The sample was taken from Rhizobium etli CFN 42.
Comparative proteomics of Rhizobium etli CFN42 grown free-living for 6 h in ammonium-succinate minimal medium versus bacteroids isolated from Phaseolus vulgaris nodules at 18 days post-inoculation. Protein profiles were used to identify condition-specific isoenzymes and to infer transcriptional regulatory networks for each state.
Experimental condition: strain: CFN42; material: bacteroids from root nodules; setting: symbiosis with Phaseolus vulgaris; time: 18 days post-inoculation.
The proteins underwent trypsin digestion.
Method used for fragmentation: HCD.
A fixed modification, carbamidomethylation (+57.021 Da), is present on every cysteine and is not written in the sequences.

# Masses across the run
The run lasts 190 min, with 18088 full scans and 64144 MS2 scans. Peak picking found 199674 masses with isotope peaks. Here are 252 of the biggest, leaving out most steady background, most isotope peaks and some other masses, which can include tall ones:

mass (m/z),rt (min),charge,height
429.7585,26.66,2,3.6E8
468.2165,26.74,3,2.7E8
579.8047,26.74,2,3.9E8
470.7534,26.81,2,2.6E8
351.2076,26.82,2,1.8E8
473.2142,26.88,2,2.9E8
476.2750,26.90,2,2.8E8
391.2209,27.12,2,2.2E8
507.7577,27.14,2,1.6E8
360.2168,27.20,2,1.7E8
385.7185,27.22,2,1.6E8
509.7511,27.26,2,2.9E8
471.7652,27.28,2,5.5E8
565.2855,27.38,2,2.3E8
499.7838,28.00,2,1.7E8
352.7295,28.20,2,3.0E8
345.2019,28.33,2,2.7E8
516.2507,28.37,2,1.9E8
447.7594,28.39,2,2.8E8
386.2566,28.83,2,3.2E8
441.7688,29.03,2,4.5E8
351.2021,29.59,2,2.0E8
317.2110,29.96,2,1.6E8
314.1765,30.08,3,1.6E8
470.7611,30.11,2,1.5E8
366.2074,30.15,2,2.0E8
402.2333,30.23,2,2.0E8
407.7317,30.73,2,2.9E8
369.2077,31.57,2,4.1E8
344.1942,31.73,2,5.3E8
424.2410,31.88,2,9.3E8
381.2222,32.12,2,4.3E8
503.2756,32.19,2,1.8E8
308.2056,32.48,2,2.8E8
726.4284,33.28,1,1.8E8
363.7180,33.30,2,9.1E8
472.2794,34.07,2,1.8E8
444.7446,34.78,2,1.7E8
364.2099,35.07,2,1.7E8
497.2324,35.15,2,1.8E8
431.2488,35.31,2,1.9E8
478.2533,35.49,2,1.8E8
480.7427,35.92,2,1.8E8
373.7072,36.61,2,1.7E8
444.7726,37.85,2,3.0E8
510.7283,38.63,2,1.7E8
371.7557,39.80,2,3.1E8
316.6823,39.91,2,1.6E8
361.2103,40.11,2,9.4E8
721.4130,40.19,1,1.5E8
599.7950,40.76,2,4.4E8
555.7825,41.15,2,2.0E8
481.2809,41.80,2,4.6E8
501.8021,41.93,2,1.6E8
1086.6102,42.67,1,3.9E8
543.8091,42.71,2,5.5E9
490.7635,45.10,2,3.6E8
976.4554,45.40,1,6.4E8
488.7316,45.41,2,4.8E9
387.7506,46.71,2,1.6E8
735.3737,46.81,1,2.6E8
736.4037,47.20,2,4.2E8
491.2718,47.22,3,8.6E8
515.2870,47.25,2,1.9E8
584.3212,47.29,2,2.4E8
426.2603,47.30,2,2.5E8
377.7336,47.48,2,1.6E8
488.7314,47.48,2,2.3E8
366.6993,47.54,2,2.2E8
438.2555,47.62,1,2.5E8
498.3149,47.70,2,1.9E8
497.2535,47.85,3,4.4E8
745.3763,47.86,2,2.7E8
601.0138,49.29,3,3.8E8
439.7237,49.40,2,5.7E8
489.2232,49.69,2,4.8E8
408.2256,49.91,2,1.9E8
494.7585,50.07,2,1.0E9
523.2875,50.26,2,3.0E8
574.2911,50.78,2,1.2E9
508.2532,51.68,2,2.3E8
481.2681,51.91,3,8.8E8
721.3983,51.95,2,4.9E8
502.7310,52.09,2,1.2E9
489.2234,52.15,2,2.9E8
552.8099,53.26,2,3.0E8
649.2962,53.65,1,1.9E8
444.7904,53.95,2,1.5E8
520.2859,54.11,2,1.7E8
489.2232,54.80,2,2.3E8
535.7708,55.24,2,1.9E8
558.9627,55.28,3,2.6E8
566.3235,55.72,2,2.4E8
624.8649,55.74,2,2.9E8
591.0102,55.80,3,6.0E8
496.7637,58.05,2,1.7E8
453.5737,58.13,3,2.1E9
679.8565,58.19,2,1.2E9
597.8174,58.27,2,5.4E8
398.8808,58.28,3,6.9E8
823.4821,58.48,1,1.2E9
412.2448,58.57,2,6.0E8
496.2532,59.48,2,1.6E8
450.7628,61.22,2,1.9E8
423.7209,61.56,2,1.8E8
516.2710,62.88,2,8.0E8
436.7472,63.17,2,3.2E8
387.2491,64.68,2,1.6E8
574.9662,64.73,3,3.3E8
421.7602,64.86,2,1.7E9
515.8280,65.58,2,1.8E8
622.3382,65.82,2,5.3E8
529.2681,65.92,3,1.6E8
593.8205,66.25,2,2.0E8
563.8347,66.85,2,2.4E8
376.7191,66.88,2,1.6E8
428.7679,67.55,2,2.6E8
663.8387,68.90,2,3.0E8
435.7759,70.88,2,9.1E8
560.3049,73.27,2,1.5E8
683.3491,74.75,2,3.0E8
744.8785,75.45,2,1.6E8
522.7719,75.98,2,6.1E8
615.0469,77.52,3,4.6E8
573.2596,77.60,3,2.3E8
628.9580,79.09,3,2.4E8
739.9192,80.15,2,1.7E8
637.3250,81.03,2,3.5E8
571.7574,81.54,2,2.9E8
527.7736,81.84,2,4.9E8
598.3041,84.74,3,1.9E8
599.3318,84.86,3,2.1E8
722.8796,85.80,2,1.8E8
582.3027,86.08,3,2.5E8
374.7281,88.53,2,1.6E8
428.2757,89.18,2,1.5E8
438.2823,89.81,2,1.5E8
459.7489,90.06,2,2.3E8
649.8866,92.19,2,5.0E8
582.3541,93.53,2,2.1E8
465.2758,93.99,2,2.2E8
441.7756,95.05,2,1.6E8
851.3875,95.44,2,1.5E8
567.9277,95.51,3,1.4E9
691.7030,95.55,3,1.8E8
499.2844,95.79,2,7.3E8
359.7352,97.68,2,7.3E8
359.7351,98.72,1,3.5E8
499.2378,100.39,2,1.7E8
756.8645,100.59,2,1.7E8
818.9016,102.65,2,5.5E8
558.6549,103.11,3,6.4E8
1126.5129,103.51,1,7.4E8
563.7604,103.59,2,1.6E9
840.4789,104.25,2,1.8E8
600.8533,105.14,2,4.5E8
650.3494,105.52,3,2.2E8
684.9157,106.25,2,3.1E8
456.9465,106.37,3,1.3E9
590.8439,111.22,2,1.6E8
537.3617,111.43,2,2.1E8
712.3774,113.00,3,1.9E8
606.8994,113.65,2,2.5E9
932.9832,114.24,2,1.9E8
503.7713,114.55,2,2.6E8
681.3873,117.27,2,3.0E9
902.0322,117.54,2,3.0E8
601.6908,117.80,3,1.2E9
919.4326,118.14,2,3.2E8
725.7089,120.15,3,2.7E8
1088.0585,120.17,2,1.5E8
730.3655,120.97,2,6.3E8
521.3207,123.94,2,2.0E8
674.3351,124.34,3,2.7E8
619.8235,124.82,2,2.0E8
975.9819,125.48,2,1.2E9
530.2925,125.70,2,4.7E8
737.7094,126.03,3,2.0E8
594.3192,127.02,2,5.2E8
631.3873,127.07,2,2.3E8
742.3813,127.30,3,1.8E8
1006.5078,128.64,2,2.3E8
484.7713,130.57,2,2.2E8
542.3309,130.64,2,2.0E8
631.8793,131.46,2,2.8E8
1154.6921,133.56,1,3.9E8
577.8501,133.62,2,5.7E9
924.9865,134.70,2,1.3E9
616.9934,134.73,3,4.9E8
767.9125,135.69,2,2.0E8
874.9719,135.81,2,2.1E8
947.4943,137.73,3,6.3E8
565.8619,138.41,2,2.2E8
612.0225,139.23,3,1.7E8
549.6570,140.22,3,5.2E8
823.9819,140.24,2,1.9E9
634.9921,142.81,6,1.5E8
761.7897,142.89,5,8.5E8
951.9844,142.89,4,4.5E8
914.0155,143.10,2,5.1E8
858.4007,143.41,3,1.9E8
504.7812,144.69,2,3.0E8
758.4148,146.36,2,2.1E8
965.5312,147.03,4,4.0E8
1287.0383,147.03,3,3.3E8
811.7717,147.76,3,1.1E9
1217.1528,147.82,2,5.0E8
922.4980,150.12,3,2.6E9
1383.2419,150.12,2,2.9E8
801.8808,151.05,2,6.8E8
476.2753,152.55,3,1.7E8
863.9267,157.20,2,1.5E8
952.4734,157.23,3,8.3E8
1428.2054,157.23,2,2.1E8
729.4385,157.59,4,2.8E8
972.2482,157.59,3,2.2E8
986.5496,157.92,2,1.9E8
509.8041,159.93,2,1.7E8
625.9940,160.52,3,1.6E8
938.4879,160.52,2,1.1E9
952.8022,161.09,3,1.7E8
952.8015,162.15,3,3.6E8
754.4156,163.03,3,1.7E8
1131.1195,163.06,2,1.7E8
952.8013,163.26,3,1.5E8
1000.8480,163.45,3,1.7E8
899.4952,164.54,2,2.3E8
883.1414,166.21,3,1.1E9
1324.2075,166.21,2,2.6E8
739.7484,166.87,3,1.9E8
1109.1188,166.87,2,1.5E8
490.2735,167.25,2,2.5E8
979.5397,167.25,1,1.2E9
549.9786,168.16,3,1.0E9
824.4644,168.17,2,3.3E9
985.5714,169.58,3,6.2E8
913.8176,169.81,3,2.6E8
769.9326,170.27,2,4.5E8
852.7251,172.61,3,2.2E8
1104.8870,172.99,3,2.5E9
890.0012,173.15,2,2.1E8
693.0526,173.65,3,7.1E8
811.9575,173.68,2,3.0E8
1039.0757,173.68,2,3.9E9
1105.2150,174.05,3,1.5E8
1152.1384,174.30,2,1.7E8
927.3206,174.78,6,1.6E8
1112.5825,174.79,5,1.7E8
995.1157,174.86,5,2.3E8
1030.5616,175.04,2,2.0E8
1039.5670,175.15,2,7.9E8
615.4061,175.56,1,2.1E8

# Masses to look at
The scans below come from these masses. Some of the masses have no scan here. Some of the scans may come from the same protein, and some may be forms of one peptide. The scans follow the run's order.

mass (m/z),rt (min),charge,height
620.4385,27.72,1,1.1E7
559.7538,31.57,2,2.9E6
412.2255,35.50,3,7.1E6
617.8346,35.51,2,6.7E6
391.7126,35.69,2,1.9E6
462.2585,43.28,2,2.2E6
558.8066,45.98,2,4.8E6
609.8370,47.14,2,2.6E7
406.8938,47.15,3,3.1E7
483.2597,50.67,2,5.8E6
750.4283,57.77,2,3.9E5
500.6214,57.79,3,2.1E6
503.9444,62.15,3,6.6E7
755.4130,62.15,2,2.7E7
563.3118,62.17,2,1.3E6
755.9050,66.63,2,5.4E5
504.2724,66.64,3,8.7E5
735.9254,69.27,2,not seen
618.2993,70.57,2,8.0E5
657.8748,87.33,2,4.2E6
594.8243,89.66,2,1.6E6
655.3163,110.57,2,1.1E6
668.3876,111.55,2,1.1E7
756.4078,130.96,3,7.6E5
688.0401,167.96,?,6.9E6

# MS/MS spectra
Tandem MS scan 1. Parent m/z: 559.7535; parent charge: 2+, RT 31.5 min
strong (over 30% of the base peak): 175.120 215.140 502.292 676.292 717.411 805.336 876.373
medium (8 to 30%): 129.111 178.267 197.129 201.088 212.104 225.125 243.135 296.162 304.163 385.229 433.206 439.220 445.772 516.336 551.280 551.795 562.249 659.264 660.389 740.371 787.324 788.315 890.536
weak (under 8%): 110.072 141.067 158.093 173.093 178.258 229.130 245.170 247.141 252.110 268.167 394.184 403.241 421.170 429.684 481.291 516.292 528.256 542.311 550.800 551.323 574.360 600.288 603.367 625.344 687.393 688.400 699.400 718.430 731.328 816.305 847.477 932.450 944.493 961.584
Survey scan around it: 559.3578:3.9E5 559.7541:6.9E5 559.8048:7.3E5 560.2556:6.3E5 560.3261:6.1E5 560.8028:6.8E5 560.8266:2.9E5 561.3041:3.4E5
Candidate: ELAENEEER
Conf.: confident, 99%
Close rivals: none
Fragment annotation: y1-NH3 at 158.093, internal AE-CO at 173.093, y1 at 175.120, internal AE at 201.088, a2 at 215.140, b2-H2O at 225.125, b2 at 243.135, b3-H2O at 296.162, y2 at 304.163, y7-H2O++ at 429.684, y3 at 433.206, y4 at 562.249, y5-NH3 at 659.264, y5 at 676.292, y6-H2O at 787.324, y6-NH3 at 788.315, y6 at 805.336, y7 at 876.373

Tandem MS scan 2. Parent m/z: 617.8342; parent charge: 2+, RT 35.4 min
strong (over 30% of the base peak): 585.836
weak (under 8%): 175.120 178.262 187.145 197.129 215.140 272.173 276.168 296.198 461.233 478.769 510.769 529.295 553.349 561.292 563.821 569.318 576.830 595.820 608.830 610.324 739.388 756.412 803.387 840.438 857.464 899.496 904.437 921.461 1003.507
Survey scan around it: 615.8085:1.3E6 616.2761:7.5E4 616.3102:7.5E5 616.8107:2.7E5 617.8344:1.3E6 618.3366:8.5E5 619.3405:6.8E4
Candidate: LTVTGSTM(+15.99)RPR
Conf.: confident, 99%
Close rivals: none
Fragment annotation: y1 at 175.120, a2 at 187.145, b2-H2O at 197.129, b2 at 215.140, y2 at 272.173, b3-H2O at 296.198, y8++ at 461.233, y9-CH4SO++ at 478.769, y9++ at 510.769, y10-CH4SO++ at 529.295, y10++ at 561.292, precursor-CH4SO++ at 585.836, precursor-H2O++ at 608.830, y7-CH4SO at 756.412, y7-NH3 at 803.387, y8-CH4SO at 857.464, b9-CH4SO at 899.496, y8-NH3 at 904.437, y8 at 921.461, y9-NH3 at 1003.507

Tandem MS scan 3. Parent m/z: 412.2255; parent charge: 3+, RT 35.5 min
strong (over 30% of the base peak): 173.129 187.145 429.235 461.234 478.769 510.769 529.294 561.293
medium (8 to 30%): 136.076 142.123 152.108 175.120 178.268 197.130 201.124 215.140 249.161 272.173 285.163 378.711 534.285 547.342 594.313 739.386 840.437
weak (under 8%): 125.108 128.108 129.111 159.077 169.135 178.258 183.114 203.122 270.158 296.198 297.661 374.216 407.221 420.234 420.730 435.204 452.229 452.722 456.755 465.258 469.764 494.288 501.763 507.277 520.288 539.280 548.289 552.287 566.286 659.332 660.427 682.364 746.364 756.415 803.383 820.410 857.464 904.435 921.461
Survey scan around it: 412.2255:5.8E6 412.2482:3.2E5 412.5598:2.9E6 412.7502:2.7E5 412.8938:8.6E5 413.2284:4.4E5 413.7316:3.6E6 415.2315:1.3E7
The same neutral mass as scan 2, at another charge and at about the same time. The peaks in common include scan 2's b2, y1, y2, y8, y8++, y9++ and y10++.
Candidate: LTVTGSTM(+15.99)RPR
Conf.: confident, 99%
Close rivals: none
Fragment annotation: y1 at 175.120, a2 at 187.145, b2-H2O at 197.130, b2 at 215.140, y2 at 272.173, b3-H2O at 296.198, y8-CH4SO++ at 429.235, y8-H2O++ at 452.229, y8-NH3++ at 452.722, y8++ at 461.234, y9-CH4SO++ at 478.769, y9-H2O++ at 501.763, y9++ at 510.769, y10-CH4SO++ at 529.294, y10-H2O++ at 552.287, y10++ at 561.293, y5-NH3 at 659.332, y6-NH3 at 746.364, y7-CH4SO at 756.415, y7-NH3 at 803.383, y7 at 820.410, y8-CH4SO at 857.464, y8-NH3 at 904.435, y8 at 921.461

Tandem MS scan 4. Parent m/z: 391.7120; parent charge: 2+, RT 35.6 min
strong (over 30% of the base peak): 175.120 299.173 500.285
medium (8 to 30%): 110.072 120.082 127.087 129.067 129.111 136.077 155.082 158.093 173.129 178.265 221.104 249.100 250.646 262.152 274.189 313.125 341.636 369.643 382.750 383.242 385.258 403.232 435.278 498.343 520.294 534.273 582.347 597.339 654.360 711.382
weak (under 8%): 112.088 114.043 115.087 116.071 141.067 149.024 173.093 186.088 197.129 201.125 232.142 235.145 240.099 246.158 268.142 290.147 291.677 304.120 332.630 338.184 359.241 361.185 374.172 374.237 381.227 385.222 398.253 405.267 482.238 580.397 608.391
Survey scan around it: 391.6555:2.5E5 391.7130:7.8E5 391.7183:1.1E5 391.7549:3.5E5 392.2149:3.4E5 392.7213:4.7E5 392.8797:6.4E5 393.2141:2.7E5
Candidate: AGGPPLDR
Conf.: confident, 99%
Close rivals: none
Fragment annotation: R-NH3 immonium at 112.088, b2 at 129.067, a3 at 158.093, y1 at 175.120, b3 at 186.088, y4++ at 250.646, y2 at 290.147, y5++ at 299.173, y3-H2O at 385.222, y3 at 403.232, y4 at 500.285, y5 at 597.339, y6 at 654.360, y7 at 711.382

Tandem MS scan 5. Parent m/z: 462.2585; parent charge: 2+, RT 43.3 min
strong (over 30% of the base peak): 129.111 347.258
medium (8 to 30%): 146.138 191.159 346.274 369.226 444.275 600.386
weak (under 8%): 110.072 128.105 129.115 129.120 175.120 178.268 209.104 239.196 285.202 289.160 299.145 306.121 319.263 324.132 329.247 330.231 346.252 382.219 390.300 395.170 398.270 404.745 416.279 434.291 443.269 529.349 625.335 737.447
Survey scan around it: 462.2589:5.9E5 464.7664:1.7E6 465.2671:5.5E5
Candidate: DAHALQLR
Conf.: probable, 90%
Close rivals: none
Fragment annotation: H immonium at 110.072, R immonium at 129.115, y1 at 175.120, b3-H2O at 306.121, b3 at 324.132, y6++ at 369.226, b4 at 395.170, y7++ at 404.745, y4 at 529.349, y5 at 600.386, y6 at 737.447

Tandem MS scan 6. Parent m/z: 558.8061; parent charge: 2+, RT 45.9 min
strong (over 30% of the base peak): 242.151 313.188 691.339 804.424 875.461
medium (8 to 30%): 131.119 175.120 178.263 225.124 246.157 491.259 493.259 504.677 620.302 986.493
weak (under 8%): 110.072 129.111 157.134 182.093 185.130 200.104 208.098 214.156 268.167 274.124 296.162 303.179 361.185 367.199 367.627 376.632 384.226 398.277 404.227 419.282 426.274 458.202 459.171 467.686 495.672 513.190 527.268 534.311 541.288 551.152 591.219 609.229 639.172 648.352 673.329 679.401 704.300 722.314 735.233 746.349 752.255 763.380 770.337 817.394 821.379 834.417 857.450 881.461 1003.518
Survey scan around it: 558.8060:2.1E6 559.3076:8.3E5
Candidate: LQAIAESTQR
Conf.: confident, 99%
Close rivals: none
Fragment annotation: internal AI-CO at 157.134, y1 at 175.120, internal AI at 185.130, internal QA at 200.104, a2 at 214.156, b2-NH3 at 225.124, b2 at 242.151, b3-NH3 at 296.162, y2 at 303.179, b3 at 313.188, internal QAIA at 384.226, a4 at 398.277, y3 at 404.227, b4 at 426.274, y4 at 491.259, y9-H2O++ at 493.259, y5 at 620.302, y6-H2O at 673.329, y6 at 691.339, y7 at 804.424, y8-H2O at 857.450, y8 at 875.461, y9-NH3 at 986.493, y9 at 1003.518

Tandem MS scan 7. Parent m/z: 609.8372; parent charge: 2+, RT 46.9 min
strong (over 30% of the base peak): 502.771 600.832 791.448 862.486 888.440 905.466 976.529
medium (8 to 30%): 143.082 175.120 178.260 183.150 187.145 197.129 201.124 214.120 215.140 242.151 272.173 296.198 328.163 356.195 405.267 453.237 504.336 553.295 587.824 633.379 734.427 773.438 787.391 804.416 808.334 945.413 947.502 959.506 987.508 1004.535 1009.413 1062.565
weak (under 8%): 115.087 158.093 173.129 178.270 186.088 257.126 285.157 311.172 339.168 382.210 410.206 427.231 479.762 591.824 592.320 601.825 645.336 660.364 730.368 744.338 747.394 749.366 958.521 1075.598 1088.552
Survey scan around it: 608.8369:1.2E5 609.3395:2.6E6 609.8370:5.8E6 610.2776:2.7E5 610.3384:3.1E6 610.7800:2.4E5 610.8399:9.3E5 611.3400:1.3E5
Compared with scan 2, the neutral mass is about 15.99 Da lighter. Recurring here: scan 2's b2, y1 and y2. Shifted by that mass, divided by the ion's charge: that scan's y8 to 905.466, y8++ to 453.237, y9++ to 502.771, y10++ to 553.295.
Candidate: LTVTGSTMRPR
Conf.: confident, 99%
Close rivals: none
Fragment annotation: y1-NH3 at 158.093, internal TV-CO at 173.129, y1 at 175.120, a2 at 187.145, b2-H2O at 197.129, internal TV at 201.124, b2 at 215.140, y2 at 272.173, b3-H2O at 296.198, y8++ at 453.237, y9++ at 502.771, y10++ at 553.295, precursor-H2O++ at 600.832, b7 at 660.364, y6-NH3 at 730.368, y6 at 747.394, y7-NH3 at 787.391, y7 at 804.416, y8-NH3 at 888.440, y8 at 905.466, b9 at 947.502, y9-NH3 at 987.508, y9 at 1004.535, y10-NH3 at 1088.552

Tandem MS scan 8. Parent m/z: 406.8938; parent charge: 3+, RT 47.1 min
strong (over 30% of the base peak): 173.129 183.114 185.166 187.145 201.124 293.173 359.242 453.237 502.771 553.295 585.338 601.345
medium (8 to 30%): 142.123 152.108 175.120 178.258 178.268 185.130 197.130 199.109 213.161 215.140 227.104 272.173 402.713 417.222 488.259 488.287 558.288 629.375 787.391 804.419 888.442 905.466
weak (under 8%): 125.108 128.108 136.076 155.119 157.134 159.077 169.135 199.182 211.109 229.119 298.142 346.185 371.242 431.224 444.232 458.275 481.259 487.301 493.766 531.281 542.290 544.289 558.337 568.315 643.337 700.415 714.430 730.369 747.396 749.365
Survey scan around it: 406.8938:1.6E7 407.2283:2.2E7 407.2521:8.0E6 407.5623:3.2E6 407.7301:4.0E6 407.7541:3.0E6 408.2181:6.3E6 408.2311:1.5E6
Same neutral mass as scan 7, at another charge and at about the same time. Shared peaks include scan 7's y1, y2, y6, y7, y8, y8++, y9++ and y10++.
Candidate: LTVTGSTMRPR
Conf.: confident, 99%
Close rivals: none
Fragment annotation: y1 at 175.120, a2 at 187.145, b2-H2O at 197.130, b2 at 215.140, y2 at 272.173, y7++ at 402.713, y8-H2O++ at 444.232, y8++ at 453.237, y9-H2O++ at 493.766, y9++ at 502.771, y4-NH3 at 542.290, y10-H2O++ at 544.289, y10++ at 553.295, y5-NH3 at 643.337, y6-NH3 at 730.369, y6 at 747.396, y7-NH3 at 787.391, y7 at 804.419, y8-NH3 at 888.442, y8 at 905.466
Likely also present: IAAAIAAGR (2+), giving b2 at 185.130, y5 at 487.301, y6 at 558.337, y7 at 629.375, y8 at 700.415

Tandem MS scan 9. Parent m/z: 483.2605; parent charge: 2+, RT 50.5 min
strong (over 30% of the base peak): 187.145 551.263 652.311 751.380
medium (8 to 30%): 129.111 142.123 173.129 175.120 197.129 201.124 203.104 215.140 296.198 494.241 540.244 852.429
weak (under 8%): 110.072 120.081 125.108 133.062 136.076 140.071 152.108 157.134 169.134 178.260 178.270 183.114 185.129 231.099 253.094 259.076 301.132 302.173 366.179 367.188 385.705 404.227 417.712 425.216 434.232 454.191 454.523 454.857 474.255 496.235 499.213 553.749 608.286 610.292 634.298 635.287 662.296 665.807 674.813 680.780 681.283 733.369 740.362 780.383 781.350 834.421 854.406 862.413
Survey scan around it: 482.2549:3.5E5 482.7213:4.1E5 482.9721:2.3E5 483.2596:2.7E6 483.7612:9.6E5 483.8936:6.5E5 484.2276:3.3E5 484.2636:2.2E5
Against scan 8, this peptide measures about 253.15 Da lighter. Shared peaks include that scan's b2 and y1. Shifted by that mass: that scan's y6 to 494.241 (y4 here), y7 to 551.263 (y5 here), y8 to 652.311 (y6 here).
Candidate: LTVTGSTMR
Conf.: confident, 99%
Close rivals: none
Fragment annotation: internal TV-CO at 173.129, y1 at 175.120, internal TV-H2O at 183.114, a2 at 187.145, b2-H2O at 197.129, internal TV at 201.124, b2 at 215.140, b3-H2O at 296.198, internal TVT at 302.173, y7-H2O++ at 367.188, y8-H2O++ at 417.712, precursor-H2O++ at 474.255, y4 at 494.241, y5 at 551.263, y6-H2O at 634.298, y6-NH3 at 635.287, y6 at 652.311, y7-H2O at 733.369, y7 at 751.380, y8-H2O at 834.421, y8 at 852.429

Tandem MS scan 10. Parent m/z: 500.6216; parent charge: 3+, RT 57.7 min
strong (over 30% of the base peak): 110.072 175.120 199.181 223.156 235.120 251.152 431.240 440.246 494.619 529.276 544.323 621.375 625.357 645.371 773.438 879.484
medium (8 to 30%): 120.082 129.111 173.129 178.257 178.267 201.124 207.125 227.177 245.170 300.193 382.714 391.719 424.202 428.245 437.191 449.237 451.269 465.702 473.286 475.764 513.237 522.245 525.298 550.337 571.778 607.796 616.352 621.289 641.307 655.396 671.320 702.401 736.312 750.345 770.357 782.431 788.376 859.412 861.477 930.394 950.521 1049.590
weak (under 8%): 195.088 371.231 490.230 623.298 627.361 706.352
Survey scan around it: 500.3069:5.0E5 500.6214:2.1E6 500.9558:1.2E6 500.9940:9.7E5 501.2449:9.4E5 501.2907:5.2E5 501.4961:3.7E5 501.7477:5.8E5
Candidate: HISIVAPHTAGQIR
Conf.: confident, 99%
Close rivals: none
Fragment annotation: H immonium at 110.072, internal IS-CO at 173.129, y1 at 175.120, internal IS at 201.124, internal PH-CO at 207.125, a2 at 223.156, internal PH at 235.120, b2 at 251.152, internal SIV at 300.193, internal SIVA at 371.231, y7-H2O++ at 382.714, y7++ at 391.719, b8++ at 428.245, y8-H2O++ at 431.240, y8++ at 440.246, b4 at 451.269, y4 at 473.286, y9++ at 475.764, precursor-H2O+++ at 494.619, y10++ at 525.298, y5 at 544.323, b5 at 550.337, y12-H2O++ at 616.352, b6 at 621.375, y12++ at 625.357, y6-H2O at 627.361, y6 at 645.371, y7 at 782.431, y8-H2O at 861.477, y8 at 879.484, y9 at 950.521, y10 at 1049.590

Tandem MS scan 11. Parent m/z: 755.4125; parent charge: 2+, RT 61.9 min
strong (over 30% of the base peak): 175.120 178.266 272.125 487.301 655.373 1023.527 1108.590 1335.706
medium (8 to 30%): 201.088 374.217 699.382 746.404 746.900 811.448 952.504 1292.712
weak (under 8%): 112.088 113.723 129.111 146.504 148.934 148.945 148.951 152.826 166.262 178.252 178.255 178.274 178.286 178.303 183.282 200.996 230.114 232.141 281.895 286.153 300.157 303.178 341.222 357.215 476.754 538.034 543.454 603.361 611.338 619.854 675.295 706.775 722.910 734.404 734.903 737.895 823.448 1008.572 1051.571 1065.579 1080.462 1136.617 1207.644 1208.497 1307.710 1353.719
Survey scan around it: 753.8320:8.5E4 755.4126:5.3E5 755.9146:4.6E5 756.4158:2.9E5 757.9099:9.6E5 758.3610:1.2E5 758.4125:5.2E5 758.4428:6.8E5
Candidate: AEAIGVNRPDIAQR
Conf.: confident, 99%
Close rivals: none
Fragment annotation: R-NH3 immonium at 112.088, y1 at 175.120, b2 at 201.088, b3 at 272.125, y2-NH3 at 286.153, internal DIA at 300.157, y2 at 303.178, internal AIGV at 341.222, y3 at 374.217, y8-NH3++ at 476.754, y4 at 487.301, y11-NH3++ at 611.338, y11++ at 619.854, y12++ at 655.373, y6 at 699.382, precursor-H2O++ at 746.404, precursor-NH3++ at 746.900, b8 at 811.448, y8-NH3 at 952.504, b10 at 1023.527, y9-NH3 at 1051.571, y10-NH3 at 1108.590, b11 at 1136.617, b12 at 1207.644, y12-NH3 at 1292.712, a13 at 1307.710, b13 at 1335.706

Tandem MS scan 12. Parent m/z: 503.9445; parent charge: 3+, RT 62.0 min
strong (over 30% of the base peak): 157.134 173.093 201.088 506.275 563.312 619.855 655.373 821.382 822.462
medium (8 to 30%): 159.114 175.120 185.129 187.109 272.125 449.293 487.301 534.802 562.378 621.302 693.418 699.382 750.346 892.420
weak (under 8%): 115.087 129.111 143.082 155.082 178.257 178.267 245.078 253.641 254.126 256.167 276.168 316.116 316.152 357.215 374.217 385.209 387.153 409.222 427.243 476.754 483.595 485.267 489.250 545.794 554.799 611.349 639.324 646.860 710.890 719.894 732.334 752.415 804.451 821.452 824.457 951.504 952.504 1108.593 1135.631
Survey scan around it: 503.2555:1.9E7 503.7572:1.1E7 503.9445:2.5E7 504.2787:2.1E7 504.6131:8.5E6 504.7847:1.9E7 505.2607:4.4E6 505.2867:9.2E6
The same neutral mass as scan 11, in a different charge state and at about the same time. Shared peaks include that scan's b2, b3, y1, y3, y4, y6, y11++ and y12++.
Candidate: AEAIGVNRPDIAQR
Conf.: confident, 99%
Close rivals: none
Fragment annotation: a2 at 173.093, y1 at 175.120, b2 at 201.088, b3 at 272.125, a4 at 357.215, y3 at 374.217, b4 at 385.209, internal GVNR at 427.243, y8-NH3++ at 476.754, y8++ at 485.267, y4 at 487.301, y9++ at 534.802, y10-NH3++ at 554.799, y10++ at 563.312, y11++ at 619.855, y12-NH3++ at 646.860, y12++ at 655.373, y6 at 699.382, y13-H2O++ at 710.890, y13++ at 719.894, y8-NH3 at 952.504, y10-NH3 at 1108.593
Likely also present: LAAEDPSFR (2+), giving b2 at 185.129, b3 at 256.167, y3 at 409.222, y4 at 506.275, y5 at 621.302, y6 at 750.346, y7 at 821.382, y8 at 892.420

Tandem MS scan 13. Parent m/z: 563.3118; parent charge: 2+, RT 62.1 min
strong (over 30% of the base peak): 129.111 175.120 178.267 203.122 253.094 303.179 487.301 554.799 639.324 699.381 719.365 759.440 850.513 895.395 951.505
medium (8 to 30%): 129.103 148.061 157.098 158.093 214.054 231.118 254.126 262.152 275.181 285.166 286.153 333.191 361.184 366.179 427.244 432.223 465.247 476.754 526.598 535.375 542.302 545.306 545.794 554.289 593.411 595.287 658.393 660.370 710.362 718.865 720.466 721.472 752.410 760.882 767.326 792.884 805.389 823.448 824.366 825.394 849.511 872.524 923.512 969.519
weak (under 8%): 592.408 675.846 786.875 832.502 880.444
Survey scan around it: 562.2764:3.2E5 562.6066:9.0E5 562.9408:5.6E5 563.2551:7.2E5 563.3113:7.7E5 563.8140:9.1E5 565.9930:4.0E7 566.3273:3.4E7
Against scan 11, the neutral mass is about 384.20 Da lighter. The two peak together, so the shorter may have broken off the longer in the ion source. Shared peaks include that scan's y1, y2, y4 and y6. Shifted by that mass: that scan's b8 to 427.244 (b4 here), b10 to 639.324 (b6 here), b11 to 752.410 (b7 here), b12 to 823.448 (b8 here), b13 to 951.505 (b9 here).
Candidate: GVNRPDIAQR
Conf.: confident, 99%
Close rivals: none
Fragment annotation: a2 at 129.103, b2 at 157.098, y1-NH3 at 158.093, y1 at 175.120, y2-NH3 at 286.153, y2 at 303.179, b4 at 427.244, y8-NH3++ at 476.754, y4 at 487.301, precursor-NH3++ at 554.799, b6 at 639.324, y6 at 699.381, b7 at 752.410, b8 at 823.448, a9 at 923.512, b9 at 951.505, y8 at 969.519

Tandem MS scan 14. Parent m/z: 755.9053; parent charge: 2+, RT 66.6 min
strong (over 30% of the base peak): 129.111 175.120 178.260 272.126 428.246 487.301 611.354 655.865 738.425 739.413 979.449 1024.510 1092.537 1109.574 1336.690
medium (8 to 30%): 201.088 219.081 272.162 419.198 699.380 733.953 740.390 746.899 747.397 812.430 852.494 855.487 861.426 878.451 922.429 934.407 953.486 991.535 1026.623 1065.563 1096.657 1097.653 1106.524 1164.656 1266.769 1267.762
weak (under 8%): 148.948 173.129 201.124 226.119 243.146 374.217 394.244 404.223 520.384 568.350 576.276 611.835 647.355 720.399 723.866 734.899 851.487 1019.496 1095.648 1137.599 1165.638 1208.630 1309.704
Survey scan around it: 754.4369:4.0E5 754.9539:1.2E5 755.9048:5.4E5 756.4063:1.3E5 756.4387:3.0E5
Relative to scan 12, this peptide measures about 0.98 Da heavier. Recurring here: scan 12's b2, b3, y1, y3, y4 and y6. Shifted by that mass, divided by the ion's charge: that scan's y12++ to 655.865.
Candidate: AEAIGVN(+0.98)RPDIAQR
Conf.: confident, 99%
Close rivals: none
Fragment annotation: y1 at 175.120, b2 at 201.088, b3 at 272.126, y3 at 374.217, y7++ at 428.246, y4 at 487.301, y11-NH3++ at 611.835, y12-NH3++ at 647.355, y12++ at 655.865, y6 at 699.380, precursor-H2O++ at 746.899, precursor-NH3++ at 747.397, b8 at 812.430, y7 at 855.487, y8-NH3 at 953.486, b10 at 1024.510, y10-NH3 at 1109.574, b11 at 1137.599, b12 at 1208.630, b13 at 1336.690

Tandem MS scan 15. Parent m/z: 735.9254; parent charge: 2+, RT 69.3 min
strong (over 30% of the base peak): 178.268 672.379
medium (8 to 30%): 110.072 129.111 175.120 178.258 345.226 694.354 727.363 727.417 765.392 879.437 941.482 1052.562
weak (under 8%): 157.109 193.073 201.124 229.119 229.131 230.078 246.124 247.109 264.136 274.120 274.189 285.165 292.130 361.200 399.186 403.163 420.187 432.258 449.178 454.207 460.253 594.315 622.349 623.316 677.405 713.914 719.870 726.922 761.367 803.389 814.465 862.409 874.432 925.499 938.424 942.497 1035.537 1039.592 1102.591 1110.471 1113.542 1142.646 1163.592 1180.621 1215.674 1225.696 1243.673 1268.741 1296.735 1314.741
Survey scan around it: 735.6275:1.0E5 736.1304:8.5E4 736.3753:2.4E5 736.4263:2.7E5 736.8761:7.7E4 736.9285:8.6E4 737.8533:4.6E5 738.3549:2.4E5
Candidate: RVIAQQLTESVAR
Conf.: confident, 99%
Close rivals: none
Fragment annotation: y1-H2O at 157.109, y1 at 175.120, y2-NH3 at 229.131, y3 at 345.226, y4 at 432.258, precursor-H2O++ at 726.922, precursor-NH3++ at 727.417, b9 at 1039.592, y10 at 1102.591, y11 at 1215.674, b11 at 1225.696, a12 at 1268.741, b12 at 1296.735, y12 at 1314.741

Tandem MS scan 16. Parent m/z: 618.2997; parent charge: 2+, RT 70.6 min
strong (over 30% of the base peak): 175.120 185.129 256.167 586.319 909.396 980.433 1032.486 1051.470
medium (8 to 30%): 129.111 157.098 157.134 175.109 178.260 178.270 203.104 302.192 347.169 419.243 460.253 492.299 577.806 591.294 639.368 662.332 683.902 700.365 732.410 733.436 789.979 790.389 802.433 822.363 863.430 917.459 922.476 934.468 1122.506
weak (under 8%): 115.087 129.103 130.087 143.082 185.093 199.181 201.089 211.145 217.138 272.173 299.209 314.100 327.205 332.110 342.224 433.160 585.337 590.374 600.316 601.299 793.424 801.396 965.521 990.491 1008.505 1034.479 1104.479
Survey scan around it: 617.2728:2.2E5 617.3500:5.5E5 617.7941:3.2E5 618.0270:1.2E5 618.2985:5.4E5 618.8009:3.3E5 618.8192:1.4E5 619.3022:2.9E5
Candidate: IAAASCAMIGDR
Conf.: confident, 99%
Close rivals: none
Fragment annotation: internal AA-CO at 115.087, internal AA at 143.082, a2 at 157.134, y1 at 175.120, b2 at 185.129, b3 at 256.167, a4 at 299.209, b4 at 327.205, y3 at 347.169, y4 at 460.253, y5 at 591.294, y6 at 662.332, y7 at 822.363, y8 at 909.396, y9 at 980.433, y10 at 1051.470, y11 at 1122.506

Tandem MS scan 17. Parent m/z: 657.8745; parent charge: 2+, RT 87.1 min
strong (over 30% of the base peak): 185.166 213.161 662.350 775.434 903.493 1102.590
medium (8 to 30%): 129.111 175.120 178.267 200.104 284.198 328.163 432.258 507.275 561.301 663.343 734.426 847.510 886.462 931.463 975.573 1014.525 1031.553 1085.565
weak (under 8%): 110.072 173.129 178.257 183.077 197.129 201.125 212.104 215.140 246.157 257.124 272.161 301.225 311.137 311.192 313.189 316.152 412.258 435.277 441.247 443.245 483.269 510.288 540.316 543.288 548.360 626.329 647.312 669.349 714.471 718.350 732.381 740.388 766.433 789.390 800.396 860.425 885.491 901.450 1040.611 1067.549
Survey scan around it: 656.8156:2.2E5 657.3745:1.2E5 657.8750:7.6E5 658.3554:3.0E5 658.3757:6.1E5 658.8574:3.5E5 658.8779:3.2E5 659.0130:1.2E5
Relative to scan 15, the neutral mass is about 156.10 Da lighter. The peaks in common include that scan's y1, y4 and y10.
Candidate: VIAQQLTESVAR
Conf.: confident, 99%
Close rivals: none
Fragment annotation: y1 at 175.120, a2 at 185.166, internal LT-H2O at 197.129, internal AQ at 200.104, b2 at 213.161, internal LT at 215.140, y2 at 246.157, internal QQ at 257.124, b3 at 284.198, internal IAQ at 313.189, internal ESV at 316.152, internal AQQ at 328.163, b4 at 412.258, y4 at 432.258, internal IAQQ at 441.247, y8-H2O++ at 443.245, y9-H2O++ at 507.275, b5 at 540.316, y5-H2O at 543.288, y5 at 561.301, y6 at 662.350, y7 at 775.434, y8-H2O at 885.491, y8-NH3 at 886.462, y8 at 903.493, y9-NH3 at 1014.525, y9 at 1031.553, y10-NH3 at 1085.565, y10 at 1102.590

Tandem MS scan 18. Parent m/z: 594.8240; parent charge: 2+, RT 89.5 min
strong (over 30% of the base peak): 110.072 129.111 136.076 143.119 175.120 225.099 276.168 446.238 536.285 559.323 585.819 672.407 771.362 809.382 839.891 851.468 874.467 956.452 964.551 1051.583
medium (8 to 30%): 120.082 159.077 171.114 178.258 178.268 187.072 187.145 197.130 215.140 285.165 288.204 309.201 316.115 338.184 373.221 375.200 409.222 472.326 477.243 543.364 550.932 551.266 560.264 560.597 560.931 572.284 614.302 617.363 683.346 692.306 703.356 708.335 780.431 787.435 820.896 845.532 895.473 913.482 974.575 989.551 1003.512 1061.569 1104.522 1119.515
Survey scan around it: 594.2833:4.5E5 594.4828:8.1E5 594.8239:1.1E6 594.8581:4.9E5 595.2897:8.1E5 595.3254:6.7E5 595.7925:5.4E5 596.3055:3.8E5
Candidate: HSIAYLLDTR
Conf.: confident, 99%
Close rivals: none
Fragment annotation: H immonium at 110.072, Y immonium at 136.076, y1 at 175.120, b2 at 225.099, y2 at 276.168, b3 at 338.184, b4 at 409.222, b5 at 572.284, precursor-H2O++ at 585.819, y5 at 617.363, y6 at 780.431, y7 at 851.468, b8-H2O at 895.473, b8 at 913.482, y8 at 964.551, y9 at 1051.583
Likely also present: DAESDIIAAER (2+), giving b2 at 187.072, b3 at 316.115, y3 at 375.200, y4 at 446.238, y5 at 559.323, y6 at 672.407, y7 at 787.435, y8 at 874.467, y9 at 1003.512

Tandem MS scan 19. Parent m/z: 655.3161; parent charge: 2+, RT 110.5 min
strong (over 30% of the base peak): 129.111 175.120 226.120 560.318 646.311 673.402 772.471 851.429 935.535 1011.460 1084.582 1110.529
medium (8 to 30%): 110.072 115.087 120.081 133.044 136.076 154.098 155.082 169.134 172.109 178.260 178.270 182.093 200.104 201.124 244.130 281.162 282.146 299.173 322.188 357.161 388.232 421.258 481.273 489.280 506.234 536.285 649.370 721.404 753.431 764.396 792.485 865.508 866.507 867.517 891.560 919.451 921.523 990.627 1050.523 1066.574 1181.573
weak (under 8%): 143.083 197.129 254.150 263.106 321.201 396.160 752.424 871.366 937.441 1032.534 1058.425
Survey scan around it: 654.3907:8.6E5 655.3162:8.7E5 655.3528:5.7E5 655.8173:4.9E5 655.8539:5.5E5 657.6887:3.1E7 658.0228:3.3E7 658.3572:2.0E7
Candidate: QAVCSDLDVFR
Conf.: confident, 99%
Close rivals: none
Fragment annotation: F immonium at 120.081, C(cam) immonium at 133.044, a2 at 172.109, y1 at 175.120, b2-H2O at 182.093, b2 at 200.104, b3-H2O at 281.162, b3-NH3 at 282.146, b3 at 299.173, y2 at 322.188, y3 at 421.258, y8++ at 506.234, y4 at 536.285, precursor-H2O++ at 646.311, y5 at 649.370, y6 at 764.396, y7 at 851.429, b8-H2O at 871.366, y8 at 1011.460, y9 at 1110.529, y10 at 1181.573
Likely also present: AATMYVLATAAAR (2+), giving b2 at 143.083, b3 at 244.130, y4 at 388.232, y5 at 489.280, y6 at 560.318, y7 at 673.402, y8 at 772.471, y9 at 935.535, y10 at 1066.574

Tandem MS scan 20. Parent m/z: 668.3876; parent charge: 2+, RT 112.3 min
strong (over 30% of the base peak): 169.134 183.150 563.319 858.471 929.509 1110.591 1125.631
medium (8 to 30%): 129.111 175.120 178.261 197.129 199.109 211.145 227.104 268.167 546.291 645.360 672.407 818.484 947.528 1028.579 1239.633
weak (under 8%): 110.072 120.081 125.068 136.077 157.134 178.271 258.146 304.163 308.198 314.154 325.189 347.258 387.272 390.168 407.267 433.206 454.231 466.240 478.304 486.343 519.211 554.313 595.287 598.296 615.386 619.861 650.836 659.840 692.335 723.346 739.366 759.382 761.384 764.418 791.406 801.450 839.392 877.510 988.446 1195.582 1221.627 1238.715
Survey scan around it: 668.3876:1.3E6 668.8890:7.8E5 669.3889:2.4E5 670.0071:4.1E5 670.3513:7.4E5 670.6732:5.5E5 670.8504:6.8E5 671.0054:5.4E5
Candidate: PLPVAGEGEVLVR
Conf.: confident, 99%
Close rivals: none
Fragment annotation: internal PV-CO at 169.134, y1 at 175.120, a2 at 183.150, internal PV at 197.129, b2 at 211.145, internal PVA at 268.167, b3 at 308.198, internal PVAG at 325.189, y3 at 387.272, b4 at 407.267, internal PVAGE at 454.231, b5 at 478.304, y4 at 486.343, y11-H2O++ at 554.313, y11++ at 563.319, y5 at 615.386, y12++ at 619.861, y6 at 672.407, y7 at 801.450, y8 at 858.471, y9 at 929.509, y10 at 1028.579, y11 at 1125.631, y12 at 1238.715

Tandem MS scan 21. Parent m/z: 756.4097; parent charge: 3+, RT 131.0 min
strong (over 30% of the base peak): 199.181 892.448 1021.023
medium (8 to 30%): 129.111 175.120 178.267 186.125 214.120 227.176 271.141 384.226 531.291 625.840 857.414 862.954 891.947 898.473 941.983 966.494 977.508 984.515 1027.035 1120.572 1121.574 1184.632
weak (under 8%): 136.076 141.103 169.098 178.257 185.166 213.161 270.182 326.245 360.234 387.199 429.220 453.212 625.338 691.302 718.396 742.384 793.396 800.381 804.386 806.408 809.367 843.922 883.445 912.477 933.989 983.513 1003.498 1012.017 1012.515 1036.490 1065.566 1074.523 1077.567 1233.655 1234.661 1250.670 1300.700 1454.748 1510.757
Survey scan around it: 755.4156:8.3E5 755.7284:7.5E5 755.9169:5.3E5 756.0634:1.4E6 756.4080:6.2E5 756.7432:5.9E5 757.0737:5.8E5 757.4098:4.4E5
Candidate: IISSAALQILERDPNDEQVR
Conf.: likely, 70%
Close rivals: IISSAALQLLERDPNDEQVR - unlikely, 30%
The sequence fits with Ile and with Leu.
Fragment annotation (top candidate): y1 at 175.120, a2 at 199.181, b2 at 227.176, y4 at 531.291, y12++ at 742.384, y13++ at 806.408, y7 at 857.414, y14++ at 862.954, y15++ at 898.473, y16++ at 933.989, y17++ at 977.508, y18-H2O++ at 1012.017, y18-NH3++ at 1012.515, y18++ at 1021.023, y19++ at 1077.567
Likely also present: NVGLVPTMGYLHAGHMELVAR (3+), giving b2 at 214.120, b3 at 271.141, b4 at 384.226, y6 at 718.396, y8 at 912.477, y9 at 983.513, y10 at 1120.572, y11 at 1233.655

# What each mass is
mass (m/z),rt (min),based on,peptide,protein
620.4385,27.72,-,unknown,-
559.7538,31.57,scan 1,ELAENEEER,Hypothetical conserved protein (Q2K5B4)
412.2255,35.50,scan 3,LTVTGSTM(+15.99)RPR,Probable quinone oxidoreductase protein (Q2KB38)
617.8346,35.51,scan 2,LTVTGSTM(+15.99)RPR,Probable quinone oxidoreductase protein (Q2KB38)
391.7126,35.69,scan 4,AGGPPLDR,Hypothetical conserved protein (Q2K5B4)
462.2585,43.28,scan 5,DAHALQLR,Hypothetical conserved protein (Q2K5B4)
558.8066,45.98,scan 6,LQAIAESTQR,Hypothetical conserved protein (Q2K5B4)
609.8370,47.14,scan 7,LTVTGSTMRPR,Probable quinone oxidoreductase protein (Q2KB38)
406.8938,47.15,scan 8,LTVTGSTMRPR,Probable quinone oxidoreductase protein (Q2KB38)
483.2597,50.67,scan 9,LTVTGSTMR,Probable quinone oxidoreductase protein (Q2KB38)
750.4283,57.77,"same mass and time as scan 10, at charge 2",HISIVAPHTAGQIR,Hypothetical conserved protein (Q2K5B4)
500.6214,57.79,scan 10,HISIVAPHTAGQIR,Hypothetical conserved protein (Q2K5B4)
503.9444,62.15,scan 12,AEAIGVNRPDIAQR,Probable quinone oxidoreductase protein (Q2KB38)
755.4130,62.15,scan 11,AEAIGVNRPDIAQR,Probable quinone oxidoreductase protein (Q2KB38)
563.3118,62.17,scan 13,GVNRPDIAQR,Probable quinone oxidoreductase protein (Q2KB38)
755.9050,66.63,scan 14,AEAIGVN(+0.98)RPDIAQR,Probable quinone oxidoreductase protein (Q2KB38)
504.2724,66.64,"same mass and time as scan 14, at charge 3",AEAIGVN(+0.98)RPDIAQR,Probable quinone oxidoreductase protein (Q2KB38)
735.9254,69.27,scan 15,RVIAQQLTESVAR,Hypothetical conserved protein (Q2K5B4)
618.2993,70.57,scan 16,IAAASCAMIGDR,Hypothetical conserved protein (Q2K5B4)
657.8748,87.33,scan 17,VIAQQLTESVAR,Hypothetical conserved protein (Q2K5B4)
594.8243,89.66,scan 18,HSIAYLLDTR,Hypothetical conserved protein (Q2K5B4)
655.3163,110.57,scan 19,QAVCSDLDVFR,Hypothetical conserved protein (Q2K5B4)
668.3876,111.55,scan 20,PLPVAGEGEVLVR,Probable quinone oxidoreductase protein (Q2KB38)
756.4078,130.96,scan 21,IISSAALQILERDPNDEQVR (I or L uncertain),Hypothetical conserved protein (Q2K5B4)
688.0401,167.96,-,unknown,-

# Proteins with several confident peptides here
- Scans 1, 4, 5, 6, 10, 15, 16, 17, 18, 19 and 21: 11 peptides of Hypothetical conserved protein (RHE_CH03207, Q2K5B4). These scans cover residues 94-122, 144-151, 169-188, 273-286, 298-307, 343-364 and 557-568 of its 614 residues.
- Scans 2, 3, 7, 8, 9, 11, 12, 13, 14 and 20: 5 peptides of Probable quinone oxidoreductase protein (RHE_CH01141, Q2KB38). These scans cover residues 27-53 and 263-273 of its 331 residues.